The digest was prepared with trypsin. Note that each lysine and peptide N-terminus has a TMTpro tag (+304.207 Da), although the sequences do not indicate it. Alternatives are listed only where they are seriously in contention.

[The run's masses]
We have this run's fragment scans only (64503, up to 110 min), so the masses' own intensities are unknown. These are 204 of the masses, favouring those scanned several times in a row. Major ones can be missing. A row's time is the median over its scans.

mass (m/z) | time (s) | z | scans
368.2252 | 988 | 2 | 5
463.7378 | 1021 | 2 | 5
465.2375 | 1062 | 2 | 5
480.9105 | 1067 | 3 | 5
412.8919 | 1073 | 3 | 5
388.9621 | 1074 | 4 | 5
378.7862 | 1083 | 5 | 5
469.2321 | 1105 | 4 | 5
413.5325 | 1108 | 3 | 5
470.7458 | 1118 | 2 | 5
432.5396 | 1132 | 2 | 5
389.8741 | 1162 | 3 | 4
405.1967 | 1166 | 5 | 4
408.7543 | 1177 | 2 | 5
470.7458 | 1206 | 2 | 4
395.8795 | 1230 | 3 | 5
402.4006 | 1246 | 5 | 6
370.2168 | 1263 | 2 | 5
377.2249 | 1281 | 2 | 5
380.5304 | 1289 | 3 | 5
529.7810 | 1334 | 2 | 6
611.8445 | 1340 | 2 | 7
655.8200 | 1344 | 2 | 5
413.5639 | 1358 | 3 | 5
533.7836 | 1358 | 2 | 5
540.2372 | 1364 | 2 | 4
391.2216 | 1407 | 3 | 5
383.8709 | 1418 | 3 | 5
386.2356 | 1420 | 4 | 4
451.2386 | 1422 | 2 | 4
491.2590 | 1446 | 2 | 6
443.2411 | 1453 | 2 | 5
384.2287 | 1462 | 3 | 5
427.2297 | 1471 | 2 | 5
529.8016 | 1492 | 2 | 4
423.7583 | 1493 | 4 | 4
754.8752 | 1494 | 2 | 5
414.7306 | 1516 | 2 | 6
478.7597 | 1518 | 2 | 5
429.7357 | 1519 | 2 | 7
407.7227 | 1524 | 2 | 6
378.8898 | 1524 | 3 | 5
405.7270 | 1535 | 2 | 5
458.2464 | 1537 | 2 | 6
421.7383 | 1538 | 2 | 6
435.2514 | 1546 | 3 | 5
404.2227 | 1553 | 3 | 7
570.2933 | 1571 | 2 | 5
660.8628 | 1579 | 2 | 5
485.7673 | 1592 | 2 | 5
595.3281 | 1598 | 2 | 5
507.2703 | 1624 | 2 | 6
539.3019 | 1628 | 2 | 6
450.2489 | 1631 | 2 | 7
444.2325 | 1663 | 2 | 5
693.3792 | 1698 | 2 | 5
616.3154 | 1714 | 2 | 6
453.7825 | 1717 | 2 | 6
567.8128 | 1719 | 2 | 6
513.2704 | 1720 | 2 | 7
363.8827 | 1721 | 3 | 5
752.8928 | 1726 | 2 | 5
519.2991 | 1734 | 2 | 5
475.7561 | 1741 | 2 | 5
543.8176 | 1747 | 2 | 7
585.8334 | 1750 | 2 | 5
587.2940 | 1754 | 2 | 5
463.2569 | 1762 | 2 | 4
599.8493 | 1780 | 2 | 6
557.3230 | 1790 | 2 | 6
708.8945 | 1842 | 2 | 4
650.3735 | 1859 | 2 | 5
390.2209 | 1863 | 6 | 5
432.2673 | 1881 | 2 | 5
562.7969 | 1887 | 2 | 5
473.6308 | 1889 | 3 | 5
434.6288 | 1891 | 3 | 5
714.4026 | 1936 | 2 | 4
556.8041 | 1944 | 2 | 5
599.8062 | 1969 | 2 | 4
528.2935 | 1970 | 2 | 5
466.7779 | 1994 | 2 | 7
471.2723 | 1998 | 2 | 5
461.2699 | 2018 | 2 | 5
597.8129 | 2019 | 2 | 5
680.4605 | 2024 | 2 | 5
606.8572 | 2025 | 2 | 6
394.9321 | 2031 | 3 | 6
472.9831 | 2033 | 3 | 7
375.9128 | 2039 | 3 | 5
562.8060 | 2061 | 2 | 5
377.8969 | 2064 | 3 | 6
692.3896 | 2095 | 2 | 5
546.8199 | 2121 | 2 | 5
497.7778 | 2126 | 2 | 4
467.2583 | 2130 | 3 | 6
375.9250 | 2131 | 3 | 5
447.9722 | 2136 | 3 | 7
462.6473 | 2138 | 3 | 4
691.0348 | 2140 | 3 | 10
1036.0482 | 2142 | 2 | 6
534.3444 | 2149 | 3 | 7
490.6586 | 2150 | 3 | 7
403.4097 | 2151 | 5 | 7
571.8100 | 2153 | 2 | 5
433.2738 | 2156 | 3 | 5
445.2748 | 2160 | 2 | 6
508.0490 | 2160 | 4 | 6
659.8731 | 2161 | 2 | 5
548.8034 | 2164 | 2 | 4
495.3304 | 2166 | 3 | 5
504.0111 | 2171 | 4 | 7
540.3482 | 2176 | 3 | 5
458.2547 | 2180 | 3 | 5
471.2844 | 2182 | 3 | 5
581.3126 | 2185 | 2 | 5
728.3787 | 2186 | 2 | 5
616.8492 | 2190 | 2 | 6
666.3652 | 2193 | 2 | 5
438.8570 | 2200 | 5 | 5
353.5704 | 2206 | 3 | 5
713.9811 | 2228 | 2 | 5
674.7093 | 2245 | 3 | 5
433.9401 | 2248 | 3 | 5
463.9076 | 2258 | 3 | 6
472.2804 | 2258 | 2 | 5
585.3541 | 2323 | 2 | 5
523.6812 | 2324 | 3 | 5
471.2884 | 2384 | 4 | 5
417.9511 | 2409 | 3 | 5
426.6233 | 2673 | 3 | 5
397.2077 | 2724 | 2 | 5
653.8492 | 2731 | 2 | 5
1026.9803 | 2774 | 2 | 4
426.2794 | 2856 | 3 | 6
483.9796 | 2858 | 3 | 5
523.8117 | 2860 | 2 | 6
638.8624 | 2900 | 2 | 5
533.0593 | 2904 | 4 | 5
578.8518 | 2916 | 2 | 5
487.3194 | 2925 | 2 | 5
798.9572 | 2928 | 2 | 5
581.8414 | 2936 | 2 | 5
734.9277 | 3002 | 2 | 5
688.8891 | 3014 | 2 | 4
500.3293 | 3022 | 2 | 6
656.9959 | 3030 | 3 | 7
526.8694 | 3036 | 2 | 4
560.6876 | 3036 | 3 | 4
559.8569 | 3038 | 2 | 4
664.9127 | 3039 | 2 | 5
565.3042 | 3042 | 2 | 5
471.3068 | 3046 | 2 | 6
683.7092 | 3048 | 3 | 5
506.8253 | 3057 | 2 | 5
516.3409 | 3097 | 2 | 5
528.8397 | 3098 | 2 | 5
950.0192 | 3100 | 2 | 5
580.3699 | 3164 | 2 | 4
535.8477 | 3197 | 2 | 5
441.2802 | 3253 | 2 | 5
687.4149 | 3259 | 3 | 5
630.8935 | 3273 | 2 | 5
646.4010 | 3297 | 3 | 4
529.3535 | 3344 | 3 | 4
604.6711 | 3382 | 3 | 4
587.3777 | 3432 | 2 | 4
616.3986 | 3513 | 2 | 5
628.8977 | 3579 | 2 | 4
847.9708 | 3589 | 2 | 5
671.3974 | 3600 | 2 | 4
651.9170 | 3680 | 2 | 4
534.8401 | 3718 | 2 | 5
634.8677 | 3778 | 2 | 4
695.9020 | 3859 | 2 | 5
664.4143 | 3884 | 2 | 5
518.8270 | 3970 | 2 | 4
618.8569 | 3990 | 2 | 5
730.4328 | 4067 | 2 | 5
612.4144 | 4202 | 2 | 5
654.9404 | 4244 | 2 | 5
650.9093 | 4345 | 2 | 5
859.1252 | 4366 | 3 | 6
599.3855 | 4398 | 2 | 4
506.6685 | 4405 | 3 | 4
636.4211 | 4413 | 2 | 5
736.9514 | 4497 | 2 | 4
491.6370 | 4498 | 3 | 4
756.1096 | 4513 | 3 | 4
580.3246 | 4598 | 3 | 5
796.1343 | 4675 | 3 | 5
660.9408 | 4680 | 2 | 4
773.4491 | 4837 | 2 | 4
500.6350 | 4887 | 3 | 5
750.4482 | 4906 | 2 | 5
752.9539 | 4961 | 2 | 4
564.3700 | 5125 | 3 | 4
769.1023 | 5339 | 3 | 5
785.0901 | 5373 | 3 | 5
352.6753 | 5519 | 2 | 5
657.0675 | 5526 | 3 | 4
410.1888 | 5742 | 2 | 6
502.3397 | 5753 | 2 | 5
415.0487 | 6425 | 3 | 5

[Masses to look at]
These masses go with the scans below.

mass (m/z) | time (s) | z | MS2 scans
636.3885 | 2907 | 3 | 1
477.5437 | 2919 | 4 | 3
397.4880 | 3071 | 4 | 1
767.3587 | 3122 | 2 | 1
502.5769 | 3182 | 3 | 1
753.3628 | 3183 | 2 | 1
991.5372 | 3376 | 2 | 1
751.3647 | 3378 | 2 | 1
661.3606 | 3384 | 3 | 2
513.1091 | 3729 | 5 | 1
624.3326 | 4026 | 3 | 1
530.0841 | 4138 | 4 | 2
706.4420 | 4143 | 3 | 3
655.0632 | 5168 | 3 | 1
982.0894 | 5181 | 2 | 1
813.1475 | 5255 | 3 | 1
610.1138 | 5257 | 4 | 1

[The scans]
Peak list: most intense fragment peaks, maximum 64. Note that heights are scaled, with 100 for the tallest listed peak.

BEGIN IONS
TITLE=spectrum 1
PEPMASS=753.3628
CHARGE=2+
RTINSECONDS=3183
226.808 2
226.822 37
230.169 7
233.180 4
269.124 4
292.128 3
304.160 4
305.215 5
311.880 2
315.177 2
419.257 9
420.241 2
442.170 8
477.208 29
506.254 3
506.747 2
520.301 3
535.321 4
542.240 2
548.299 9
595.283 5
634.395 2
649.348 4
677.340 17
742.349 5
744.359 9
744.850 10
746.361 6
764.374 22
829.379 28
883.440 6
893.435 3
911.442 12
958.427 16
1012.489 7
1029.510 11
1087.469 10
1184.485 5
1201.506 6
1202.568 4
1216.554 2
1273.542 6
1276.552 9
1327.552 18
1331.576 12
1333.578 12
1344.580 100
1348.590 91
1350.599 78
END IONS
Assignment: NEESFTW[+3.9949]ER
Certainty: strong
Other possibilities: none found
Interpreted peaks: y(2) (304.160), cleaved tag (305.215), b(1) (419.257), y(3)-NH3 (477.208), a(2) (520.301), b(2) (548.299), y(4) (595.283), a(3) (649.348), b(3) (677.340), y(5) (742.349), precursor-H2O^2 (744.359), precursor-NH3^2 (744.850), b(4)-H2O (746.361), b(4) (764.374), y(6) (829.379), b(5)-H2O (893.435), b(5) (911.442), y(7) (958.427), b(6) (1012.489), y(8) (1087.469), b(7) (1202.568)

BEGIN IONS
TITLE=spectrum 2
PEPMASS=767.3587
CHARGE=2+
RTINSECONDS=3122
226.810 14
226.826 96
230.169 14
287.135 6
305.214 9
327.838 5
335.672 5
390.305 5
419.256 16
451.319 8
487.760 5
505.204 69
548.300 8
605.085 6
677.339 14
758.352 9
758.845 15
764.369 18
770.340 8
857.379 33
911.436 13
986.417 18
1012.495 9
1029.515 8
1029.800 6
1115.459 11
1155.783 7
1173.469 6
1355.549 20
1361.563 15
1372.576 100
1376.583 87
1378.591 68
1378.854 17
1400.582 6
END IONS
Compared with scan 1, this peptide measures about 27.99 Da heavier. The peaks in common include that scan's b(1), b(2), b(3), b(4), b(5) and b(6). Shifted by that mass: that scan's y(5) to 770.340, y(6) to 857.379, y(7) to 986.417, y(8) to 1115.459.
Assignment: NEESFTW[+31.9898]ER
Certainty: strong
Other possibilities: none found
Interpreted peaks: y(2)-NH3 (287.135), cleaved tag (305.214), b(1) (419.256), y(3)-NH3 (505.204), b(2) (548.300), b(3) (677.339), precursor-H2O^2 (758.352), precursor-NH3^2 (758.845), b(4) (764.369), y(5) (770.340), y(6) (857.379), b(5) (911.436), y(7) (986.417), b(6) (1012.495), y(8) (1115.459)

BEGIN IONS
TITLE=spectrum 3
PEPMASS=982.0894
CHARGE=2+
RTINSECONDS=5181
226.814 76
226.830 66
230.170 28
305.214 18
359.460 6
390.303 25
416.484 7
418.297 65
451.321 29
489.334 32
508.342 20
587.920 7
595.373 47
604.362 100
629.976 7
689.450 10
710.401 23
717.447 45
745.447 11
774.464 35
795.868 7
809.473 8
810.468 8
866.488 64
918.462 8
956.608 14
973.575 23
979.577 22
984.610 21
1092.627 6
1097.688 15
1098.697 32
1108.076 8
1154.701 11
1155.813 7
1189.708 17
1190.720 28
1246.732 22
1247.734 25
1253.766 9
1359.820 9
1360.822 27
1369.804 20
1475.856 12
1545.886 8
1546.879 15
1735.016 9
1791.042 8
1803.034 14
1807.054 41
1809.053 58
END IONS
Assignment: LADLGPLIGVDSGK
Certainty: very strong
Other possibilities: none found
Interpreted peaks: cleaved tag (305.214), a(1) (390.303), b(1) (418.297), y(1) (451.321), b(2) (489.334), y(2) (508.342), y(3) (595.373), b(3) (604.362), a(4) (689.450), y(4) (710.401), b(4) (717.447), b(5) (774.464), y(5) (809.473), y(6) (866.488), a(7) (956.608), precursor-NH3^2 (973.575), y(7) (979.577), b(7) (984.610), b(8) (1097.688), b(9) (1154.701), y(9) (1189.708), y(10) (1246.732), y(10) iso1 (1247.734), b(10) (1253.766), y(11) (1359.820), y(13) (1545.886), y(13) iso1 (1546.879)

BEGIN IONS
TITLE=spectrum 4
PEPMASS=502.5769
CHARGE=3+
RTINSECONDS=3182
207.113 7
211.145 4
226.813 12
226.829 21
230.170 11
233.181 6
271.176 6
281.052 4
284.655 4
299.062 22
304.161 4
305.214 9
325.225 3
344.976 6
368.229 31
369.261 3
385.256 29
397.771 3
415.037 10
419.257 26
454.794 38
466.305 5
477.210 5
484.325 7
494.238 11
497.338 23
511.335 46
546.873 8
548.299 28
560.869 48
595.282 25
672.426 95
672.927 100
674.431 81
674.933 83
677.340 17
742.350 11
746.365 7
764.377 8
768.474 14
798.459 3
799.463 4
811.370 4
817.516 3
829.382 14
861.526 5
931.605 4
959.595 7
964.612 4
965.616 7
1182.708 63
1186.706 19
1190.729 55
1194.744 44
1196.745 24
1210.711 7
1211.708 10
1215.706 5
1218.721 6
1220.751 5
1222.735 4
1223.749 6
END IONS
Assignment: NEESFTW[+3.9949]ER
Certainty: weak
Other possibilities: none found
Interpreted peaks: y(2) (304.161), cleaved tag (305.214), b(1) (419.257), y(3)-NH3 (477.210), y(3) (494.238), b(2) (548.299), y(4) (595.282), b(3) (677.340), y(5) (742.350), b(4)-H2O (746.365), b(4) (764.377), y(6)-H2O (811.370), y(6) (829.382)

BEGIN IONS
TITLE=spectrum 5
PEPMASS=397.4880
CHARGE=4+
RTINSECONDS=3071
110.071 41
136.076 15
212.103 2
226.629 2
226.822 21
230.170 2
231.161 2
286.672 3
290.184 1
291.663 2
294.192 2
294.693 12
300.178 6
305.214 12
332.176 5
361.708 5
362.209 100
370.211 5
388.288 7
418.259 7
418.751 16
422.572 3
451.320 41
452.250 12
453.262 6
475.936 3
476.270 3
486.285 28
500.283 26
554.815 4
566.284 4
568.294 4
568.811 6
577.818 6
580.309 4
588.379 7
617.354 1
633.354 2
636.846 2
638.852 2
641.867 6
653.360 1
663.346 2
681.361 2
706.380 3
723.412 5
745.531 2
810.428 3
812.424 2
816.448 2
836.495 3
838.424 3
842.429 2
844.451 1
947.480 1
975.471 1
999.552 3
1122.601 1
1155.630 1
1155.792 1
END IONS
Assignment: RFDIYHK
Certainty: very strong
Other possibilities: none found
Interpreted peaks: Imm-H (110.071), Imm-Y (136.076), b(1)^2 (231.161), y(2)^2 (294.693), cleaved tag (305.214), b(3)^2 (362.209), b(4)^2 (418.751), y(1) (451.320), b(5)^2 (500.283), y(6)-H2O^2 (554.815), b(6)^2 (568.811), y(2) (588.379), b(3)-NH3 (706.380), b(3) (723.412), b(4) (836.495), b(5) (999.552)

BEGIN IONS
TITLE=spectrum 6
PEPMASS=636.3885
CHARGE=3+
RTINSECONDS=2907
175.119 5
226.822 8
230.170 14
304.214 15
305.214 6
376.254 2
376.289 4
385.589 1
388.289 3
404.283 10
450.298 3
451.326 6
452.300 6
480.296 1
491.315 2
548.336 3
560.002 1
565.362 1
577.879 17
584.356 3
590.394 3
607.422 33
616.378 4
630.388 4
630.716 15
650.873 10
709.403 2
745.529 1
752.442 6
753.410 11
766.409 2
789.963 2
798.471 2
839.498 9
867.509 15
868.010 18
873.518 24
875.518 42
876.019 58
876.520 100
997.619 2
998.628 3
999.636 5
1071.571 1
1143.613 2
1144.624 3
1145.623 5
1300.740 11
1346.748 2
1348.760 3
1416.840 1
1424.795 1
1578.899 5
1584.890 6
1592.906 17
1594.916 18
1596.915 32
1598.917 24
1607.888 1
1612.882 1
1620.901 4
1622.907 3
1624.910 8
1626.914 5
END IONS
Assignment: VSFDKDKR
Certainty: very strong
Other possibilities: none found
Interpreted peaks: y(1) (175.119), y(2)^2 (304.214), cleaved tag (305.214), a(1) (376.289), b(1) (404.283), b(2) (491.315), y(4)^2 (577.879), b(5)-H2O^2 (584.356), y(2)-NH3 (590.394), y(2) (607.422), precursor-H2O^3 (630.388), precursor-NH3^3 (630.716), b(6)^2 (650.873), y(7)^2 (752.442), b(4) (753.410), b(6) (1300.740), y(6) (1416.840)

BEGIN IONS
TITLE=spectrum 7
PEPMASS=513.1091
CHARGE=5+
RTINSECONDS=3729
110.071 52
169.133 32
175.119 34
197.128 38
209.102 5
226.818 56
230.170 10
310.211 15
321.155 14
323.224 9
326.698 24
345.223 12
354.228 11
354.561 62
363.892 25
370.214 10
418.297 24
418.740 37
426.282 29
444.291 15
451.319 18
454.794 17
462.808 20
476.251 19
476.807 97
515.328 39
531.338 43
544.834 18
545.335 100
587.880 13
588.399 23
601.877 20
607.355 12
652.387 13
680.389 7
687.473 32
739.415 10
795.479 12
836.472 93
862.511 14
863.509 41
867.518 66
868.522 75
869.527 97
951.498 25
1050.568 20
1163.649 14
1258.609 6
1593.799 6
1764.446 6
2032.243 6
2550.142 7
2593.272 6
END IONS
Assignment: KNTHLPVIVDPSHAVGIR
Certainty: very strong
Other possibilities: none found
Interpreted peaks: Imm-H (110.071), PV-CO internal (169.133), y(1) (175.119), PV internal (197.128), HA internal (209.102), LPV internal (310.211), y(6)^2 (326.698), y(3) (345.223), b(4)^3 (363.892), y(7)^2 (370.214), y(8)^2 (418.740), b(2)^2 (426.282), y(4) (444.291), y(9)^2 (476.251), b(3)^2 (476.807), y(5) (515.328), b(4)^2 (545.335), b(5)^2 (601.877), y(6) (652.387), y(13)^2 (680.389), y(7) (739.415), y(8) (836.472), y(9) (951.498), y(10) (1050.568), y(11) (1163.649)

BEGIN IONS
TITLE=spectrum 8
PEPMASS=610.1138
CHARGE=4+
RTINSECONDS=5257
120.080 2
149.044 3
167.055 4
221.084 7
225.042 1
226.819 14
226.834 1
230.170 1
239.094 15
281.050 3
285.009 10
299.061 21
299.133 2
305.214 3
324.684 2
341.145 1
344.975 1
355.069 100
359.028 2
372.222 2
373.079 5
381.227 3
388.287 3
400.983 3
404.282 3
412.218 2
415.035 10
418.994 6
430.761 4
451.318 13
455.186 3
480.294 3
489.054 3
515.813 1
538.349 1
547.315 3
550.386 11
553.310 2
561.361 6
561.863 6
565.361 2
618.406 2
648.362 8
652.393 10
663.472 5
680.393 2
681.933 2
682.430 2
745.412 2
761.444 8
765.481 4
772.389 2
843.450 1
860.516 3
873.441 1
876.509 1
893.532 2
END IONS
Assignment: AGNTLVVAFADPSNIIVK
Certainty: strong
Other possibilities: none found
Interpreted peaks: Imm-F (120.080), cleaved tag (305.214), y(1) (451.318), b(3) (547.315), y(2) (550.386), b(4) (648.362), y(3) (663.472), b(5) (761.444), b(6) (860.516)

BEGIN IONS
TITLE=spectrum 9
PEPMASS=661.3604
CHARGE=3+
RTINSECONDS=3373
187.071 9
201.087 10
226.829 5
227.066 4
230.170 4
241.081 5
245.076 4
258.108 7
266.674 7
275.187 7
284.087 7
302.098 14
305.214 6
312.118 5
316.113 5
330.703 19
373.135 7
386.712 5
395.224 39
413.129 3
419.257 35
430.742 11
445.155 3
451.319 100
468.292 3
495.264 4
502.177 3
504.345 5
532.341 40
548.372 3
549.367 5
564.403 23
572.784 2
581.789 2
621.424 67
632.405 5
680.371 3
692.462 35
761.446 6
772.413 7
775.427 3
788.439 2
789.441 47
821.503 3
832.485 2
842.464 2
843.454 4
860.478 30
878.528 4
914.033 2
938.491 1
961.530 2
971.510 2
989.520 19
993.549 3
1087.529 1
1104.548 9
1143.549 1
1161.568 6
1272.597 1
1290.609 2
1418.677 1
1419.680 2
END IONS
Assignment: NLQEAEDGEAGLK
Certainty: very strong
Other possibilities: none found
Interpreted peaks: GE internal (187.071), EA internal (201.087), ED-H2O internal (227.066), ED internal (245.076), QE internal (258.108), EDG-H2O internal (284.087), EDG internal (302.098), cleaved tag (305.214), AED internal (316.113), AEDG internal (373.135), b(1) (419.257), EAED internal (445.155), y(1) (451.319), a(2) (504.345), b(2) (532.341), y(2) (564.403), y(3) (621.424), a(3) (632.405), y(4) (692.462), a(4) (761.446), b(4)-NH3 (772.413), b(4) (789.441), y(5) (821.503), a(5) (832.485), b(5)-H2O (842.464), b(5)-NH3 (843.454), b(5) (860.478), y(6) (878.528), a(6) (961.530), b(6)-H2O (971.510), b(6) (989.520), y(7) (993.549), b(7)-NH3 (1087.529), b(7) (1104.548), b(8)-H2O (1143.549), b(8) (1161.568), b(9)-H2O (1272.597), b(9) (1290.609), b(11) (1418.677), b(11) iso1 (1419.680)
Probably co-isolated: ELGGNYYSDPDVPPR/3 at m/z 661.66, with y(4) (468.292), y(6) (680.371), b(5) (775.427), b(6) (938.491)

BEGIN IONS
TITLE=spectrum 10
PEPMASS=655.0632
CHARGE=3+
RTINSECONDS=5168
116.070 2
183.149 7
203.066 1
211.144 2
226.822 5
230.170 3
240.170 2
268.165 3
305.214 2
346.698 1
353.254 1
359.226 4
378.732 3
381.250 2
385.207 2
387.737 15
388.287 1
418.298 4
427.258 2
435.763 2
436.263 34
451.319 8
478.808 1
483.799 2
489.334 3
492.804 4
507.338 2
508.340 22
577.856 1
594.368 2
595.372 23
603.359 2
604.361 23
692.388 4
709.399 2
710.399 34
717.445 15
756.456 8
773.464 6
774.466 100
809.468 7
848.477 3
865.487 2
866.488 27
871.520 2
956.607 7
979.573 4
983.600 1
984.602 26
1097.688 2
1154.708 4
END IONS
Same neutral mass as scan 3, at another charge and at about the same time. Recurring here: scan 3's b(9), y(1), y(2), y(3), y(4), y(5), y(6) and y(7).
Assignment: LADLGPLIGVDSGK
Certainty: very strong
Other possibilities: none found
Interpreted peaks: PL-CO internal (183.149), DS internal (203.066), PL internal (211.144), LGP internal (268.165), cleaved tag (305.214), y(4)-H2O^2 (346.698), LGPL internal (381.250), IGVD internal (385.207), b(1) (418.298), y(1) (451.319), b(2) (489.334), y(2) (508.340), y(3) (595.372), b(3) (604.361), y(4)-H2O (692.388), y(4) (710.399), b(4) (717.445), b(5)-H2O (756.456), b(5) (774.466), y(5) (809.468), y(6)-H2O (848.477), y(6) (866.488), b(6) (871.520), a(7) (956.607), y(7) (979.573), b(7) (984.602), b(8) (1097.688), b(9) (1154.708)

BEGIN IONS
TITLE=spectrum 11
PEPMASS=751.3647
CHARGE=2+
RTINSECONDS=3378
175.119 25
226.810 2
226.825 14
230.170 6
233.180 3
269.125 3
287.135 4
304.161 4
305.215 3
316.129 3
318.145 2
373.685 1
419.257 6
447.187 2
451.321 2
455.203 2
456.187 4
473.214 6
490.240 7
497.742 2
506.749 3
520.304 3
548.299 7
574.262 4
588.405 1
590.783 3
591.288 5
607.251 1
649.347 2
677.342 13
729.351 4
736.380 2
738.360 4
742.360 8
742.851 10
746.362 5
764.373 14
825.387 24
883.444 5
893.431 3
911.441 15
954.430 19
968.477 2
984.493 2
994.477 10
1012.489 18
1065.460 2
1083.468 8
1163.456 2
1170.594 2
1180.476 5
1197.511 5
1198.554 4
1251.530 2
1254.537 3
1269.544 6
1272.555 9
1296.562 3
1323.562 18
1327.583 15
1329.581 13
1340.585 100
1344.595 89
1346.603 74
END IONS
Relative to scan 1, the neutral mass is about 4.00 Da lighter. The peaks in common include scan 1's b(1), b(2), b(3), b(4), b(5), b(6) and y(2). Shifted by that mass: that scan's y(4) to 591.288, y(5) to 738.360, y(6) to 825.387, y(7) to 954.430, y(8) to 1083.468.
Assignment: NEESFTWER
Certainty: very strong
Other possibilities: none found
Interpreted peaks: y(1) (175.119), y(2)-NH3 (287.135), y(2) (304.161), cleaved tag (305.215), b(1) (419.257), y(3)-NH3 (473.214), y(3) (490.240), a(2) (520.304), b(2) (548.299), y(4)-NH3 (574.262), y(4) (591.288), a(3) (649.347), b(3) (677.342), a(4) (736.380), y(5) (738.360), precursor-H2O^2 (742.360), precursor-NH3^2 (742.851), b(4)-H2O (746.362), b(4) (764.373), y(6) (825.387), a(5) (883.444), b(5)-H2O (893.431), b(5) (911.441), y(7) (954.430), a(6) (984.493), b(6)-H2O (994.477), b(6) (1012.489), y(8)-H2O (1065.460), y(8) (1083.468)

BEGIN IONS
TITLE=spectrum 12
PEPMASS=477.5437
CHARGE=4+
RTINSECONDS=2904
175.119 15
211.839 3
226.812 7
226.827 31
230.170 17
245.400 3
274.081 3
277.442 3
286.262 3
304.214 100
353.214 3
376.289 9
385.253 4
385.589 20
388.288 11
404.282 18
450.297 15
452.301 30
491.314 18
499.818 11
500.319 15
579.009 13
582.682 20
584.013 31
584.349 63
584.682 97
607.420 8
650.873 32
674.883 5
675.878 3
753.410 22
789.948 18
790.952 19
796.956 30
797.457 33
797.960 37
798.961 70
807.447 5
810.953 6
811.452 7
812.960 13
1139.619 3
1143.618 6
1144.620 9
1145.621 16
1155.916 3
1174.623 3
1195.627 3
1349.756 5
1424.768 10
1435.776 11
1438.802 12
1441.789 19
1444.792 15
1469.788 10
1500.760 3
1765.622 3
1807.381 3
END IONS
The same neutral mass as scan 6, at another charge and at about the same time. Shared peaks include scan 6's b(1), b(2), b(4), b(6)^2, y(1), y(2) and y(2)^2.
Assignment: VSFDKDKR
Certainty: strong
Other possibilities: none found
Interpreted peaks: y(1) (175.119), y(2)^2 (304.214), y(3)-NH3^2 (353.214), a(1) (376.289), y(4)^3 (385.589), b(1) (404.282), b(2) (491.314), b(5)-H2O^2 (584.349), y(2) (607.420), b(6)^2 (650.873), b(4) (753.410)

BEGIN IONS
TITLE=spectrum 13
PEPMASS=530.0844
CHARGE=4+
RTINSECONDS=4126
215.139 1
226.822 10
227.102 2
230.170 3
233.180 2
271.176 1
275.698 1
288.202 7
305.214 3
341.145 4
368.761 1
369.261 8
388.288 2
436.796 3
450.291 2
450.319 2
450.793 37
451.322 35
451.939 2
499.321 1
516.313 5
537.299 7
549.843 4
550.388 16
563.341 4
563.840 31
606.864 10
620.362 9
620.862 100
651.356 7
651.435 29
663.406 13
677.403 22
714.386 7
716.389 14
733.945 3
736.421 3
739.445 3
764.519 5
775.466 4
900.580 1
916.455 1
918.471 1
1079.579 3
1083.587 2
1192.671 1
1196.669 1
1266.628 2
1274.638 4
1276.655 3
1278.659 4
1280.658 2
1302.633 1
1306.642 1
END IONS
Assignment: KYPENILTVK
Certainty: very strong
Other possibilities: none found
Interpreted peaks: LT internal (215.139), PE internal (227.102), y(2)^2 (275.698), cleaved tag (305.214), PEN internal (341.145), b(1)^2 (369.261), b(2)^2 (450.793), y(1) (451.322), b(3)^2 (499.321), y(2) (550.388), b(4)^2 (563.840), b(5)^2 (620.862), y(3) (651.435), b(6)^2 (677.403), b(7)^2 (733.945), y(4) (764.519), b(8)-H2O^2 (775.466), b(2) (900.580)

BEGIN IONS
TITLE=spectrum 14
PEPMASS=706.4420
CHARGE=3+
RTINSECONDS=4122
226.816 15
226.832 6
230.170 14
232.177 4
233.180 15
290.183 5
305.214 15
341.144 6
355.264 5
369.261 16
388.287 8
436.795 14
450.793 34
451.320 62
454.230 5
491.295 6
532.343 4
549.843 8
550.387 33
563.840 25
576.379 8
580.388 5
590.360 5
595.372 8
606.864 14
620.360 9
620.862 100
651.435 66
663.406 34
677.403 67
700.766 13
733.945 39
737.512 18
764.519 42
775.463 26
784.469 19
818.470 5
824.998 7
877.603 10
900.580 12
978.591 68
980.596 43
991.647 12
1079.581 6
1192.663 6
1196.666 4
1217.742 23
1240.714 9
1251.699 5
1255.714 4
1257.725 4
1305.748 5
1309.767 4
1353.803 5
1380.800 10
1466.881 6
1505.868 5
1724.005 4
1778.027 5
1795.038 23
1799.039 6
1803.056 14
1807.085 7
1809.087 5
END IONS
Same neutral mass as scan 13, in a different charge state and at about the same time. Recurring here: scan 13's b(4)^2, b(5)^2, b(6)^2, b(7)^2, y(1), y(2), y(3) and y(4).
Assignment: KYPENILTVK
Certainty: very strong
Other possibilities: none found
Interpreted peaks: cleaved tag (305.214), PEN internal (341.144), b(1)^2 (369.261), b(2)^2 (450.793), y(1) (451.320), PENI internal (454.230), y(2) (550.387), b(4)^2 (563.840), b(5)^2 (620.862), y(3) (651.435), b(6)^2 (677.403), precursor-NH3^3 (700.766), b(7)^2 (733.945), b(1) (737.512), y(4) (764.519), b(8)-H2O^2 (775.463), b(8)^2 (784.469), b(9)-H2O^2 (824.998), y(5) (877.603), b(2) (900.580), b(3)-NH3 (980.596), y(6) (991.647), y(8) (1217.742), b(5) (1240.714), b(6) (1353.803), y(9) (1380.800), b(7) (1466.881)

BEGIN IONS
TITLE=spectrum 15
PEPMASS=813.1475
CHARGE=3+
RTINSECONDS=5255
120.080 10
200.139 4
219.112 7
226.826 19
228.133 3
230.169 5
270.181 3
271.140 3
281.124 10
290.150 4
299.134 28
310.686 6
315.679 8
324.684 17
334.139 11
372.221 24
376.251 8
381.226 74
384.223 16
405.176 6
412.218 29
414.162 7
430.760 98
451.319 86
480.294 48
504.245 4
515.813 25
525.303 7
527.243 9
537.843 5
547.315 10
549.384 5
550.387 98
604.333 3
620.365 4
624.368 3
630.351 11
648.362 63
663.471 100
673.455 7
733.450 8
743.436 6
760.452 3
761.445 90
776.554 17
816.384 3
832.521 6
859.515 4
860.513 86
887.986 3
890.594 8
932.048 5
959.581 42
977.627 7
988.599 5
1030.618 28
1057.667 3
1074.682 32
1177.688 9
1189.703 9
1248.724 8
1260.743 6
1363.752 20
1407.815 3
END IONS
The same neutral mass as scan 8, at another charge and at about the same time. Recurring here: that scan's b(3), b(4), b(5), b(6), y(1), y(2) and y(3).
Assignment: AGNTLVVAFADPSNIIVK
Certainty: very strong
Other possibilities: none found
Interpreted peaks: Imm-F (120.080), NI-CO internal (200.139), AF internal (219.112), NI internal (228.133), VVA internal (270.181), PSN-H2O internal (281.124), AFA internal (290.150), PSN internal (299.134), FAD internal (334.139), b(1) (376.251), AFAD internal (405.176), PSNI internal (412.218), DPSN internal (414.162), y(1) (451.319), PSNII internal (525.303), y(7)^2 (537.843), b(3) (547.315), y(2) (550.387), a(4) (620.365), PSNIIV internal (624.368), b(4)-H2O (630.351), b(4) (648.362), y(3) (663.471), a(5) (733.450), b(5)-H2O (743.436), b(5) (761.445), y(4) (776.554), a(6) (832.521), b(6) (860.513), y(5) (890.594), b(7) (959.581), y(6) (977.627), b(8) (1030.618), y(7) (1074.682), b(9) (1177.688), y(8) (1189.703), b(10) (1248.724), y(9) (1260.743), b(11) (1363.752), y(10) (1407.815)

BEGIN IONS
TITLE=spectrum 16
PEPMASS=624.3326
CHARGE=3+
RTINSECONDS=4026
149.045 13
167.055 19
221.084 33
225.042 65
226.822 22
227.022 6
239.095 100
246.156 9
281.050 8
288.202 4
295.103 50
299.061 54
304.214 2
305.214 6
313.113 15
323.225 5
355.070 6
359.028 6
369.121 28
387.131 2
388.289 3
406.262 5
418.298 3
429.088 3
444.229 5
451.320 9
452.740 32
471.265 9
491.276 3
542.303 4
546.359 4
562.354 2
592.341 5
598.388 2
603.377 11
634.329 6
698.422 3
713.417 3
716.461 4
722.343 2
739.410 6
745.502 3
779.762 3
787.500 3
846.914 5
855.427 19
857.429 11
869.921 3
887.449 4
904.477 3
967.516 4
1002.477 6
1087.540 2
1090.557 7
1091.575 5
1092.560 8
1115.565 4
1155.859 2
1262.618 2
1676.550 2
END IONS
Assignment: TWFLDNRYPQAR
Certainty: strong
Other possibilities: none found
Interpreted peaks: y(2) (246.156), cleaved tag (305.214), b(1) (406.262), y(7)-NH3^2 (444.229), y(7)^2 (452.740), y(4) (471.265), b(2) (592.341), y(5) (634.329), b(3) (739.410), y(7)-NH3 (887.449), y(7) (904.477), b(5) (967.516), y(8)-NH3 (1002.477), y(9)-NH3 (1115.565), y(10)-NH3 (1262.618)

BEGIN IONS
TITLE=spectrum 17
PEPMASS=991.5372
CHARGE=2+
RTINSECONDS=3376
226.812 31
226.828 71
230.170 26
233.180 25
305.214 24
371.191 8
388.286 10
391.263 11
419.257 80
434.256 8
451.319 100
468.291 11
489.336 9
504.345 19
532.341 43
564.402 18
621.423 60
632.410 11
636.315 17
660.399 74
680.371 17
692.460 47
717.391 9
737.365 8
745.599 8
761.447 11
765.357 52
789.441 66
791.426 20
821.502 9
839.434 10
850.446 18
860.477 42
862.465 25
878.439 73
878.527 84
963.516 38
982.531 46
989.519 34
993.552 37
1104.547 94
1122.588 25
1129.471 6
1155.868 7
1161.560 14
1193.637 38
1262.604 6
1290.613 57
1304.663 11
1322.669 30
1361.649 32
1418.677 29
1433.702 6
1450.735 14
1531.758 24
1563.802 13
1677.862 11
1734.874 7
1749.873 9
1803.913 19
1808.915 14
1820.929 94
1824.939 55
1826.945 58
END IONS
Same neutral mass as scan 9, in a different charge state and at about the same time. The peaks in common include that scan's b(11), y(1), y(2), y(3), y(4), y(5), y(6) and y(7).
Assignment: NLQEAEDGEAGLK
Certainty: very strong
Other possibilities: none found
Interpreted peaks: cleaved tag (305.214), LQE internal (371.191), a(1) (391.263), b(1) (419.257), y(1) (451.319), a(2) (504.345), b(2) (532.341), y(2) (564.402), y(3) (621.423), a(3) (632.410), b(3) (660.399), y(4) (692.460), a(4) (761.447), b(4) (789.441), y(5) (821.502), b(5) (860.477), y(6) (878.527), precursor-H2O^2 (982.531), b(6) (989.519), y(7) (993.552), b(7) (1104.547), y(8) (1122.588), b(8) (1161.560), y(9) (1193.637), b(9) (1290.613), y(10)-H2O (1304.663), y(10) (1322.669), b(10) (1361.649), b(11) (1418.677), y(11)-NH3 (1433.702), y(11) (1450.735), b(12) (1531.758), y(12) (1563.802)

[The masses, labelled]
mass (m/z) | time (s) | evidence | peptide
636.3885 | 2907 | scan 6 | VSFDKDKR
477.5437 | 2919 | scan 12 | VSFDKDKR
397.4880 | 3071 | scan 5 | RFDIYHK
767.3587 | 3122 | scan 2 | NEESFTW[+31.9898]ER
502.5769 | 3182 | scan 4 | NEESFTW[+3.9949]ER (only a guess)
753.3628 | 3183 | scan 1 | NEESFTW[+3.9949]ER
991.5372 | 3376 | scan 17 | NLQEAEDGEAGLK
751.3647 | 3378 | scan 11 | NEESFTWER
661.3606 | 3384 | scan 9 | NLQEAEDGEAGLK
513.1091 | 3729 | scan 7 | KNTHLPVIVDPSHAVGIR
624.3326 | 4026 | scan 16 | TWFLDNRYPQAR
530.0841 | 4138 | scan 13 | KYPENILTVK
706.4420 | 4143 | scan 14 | KYPENILTVK
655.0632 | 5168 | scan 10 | LADLGPLIGVDSGK
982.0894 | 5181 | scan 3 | LADLGPLIGVDSGK
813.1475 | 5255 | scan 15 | AGNTLVVAFADPSNIIVK
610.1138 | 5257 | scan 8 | AGNTLVVAFADPSNIIVK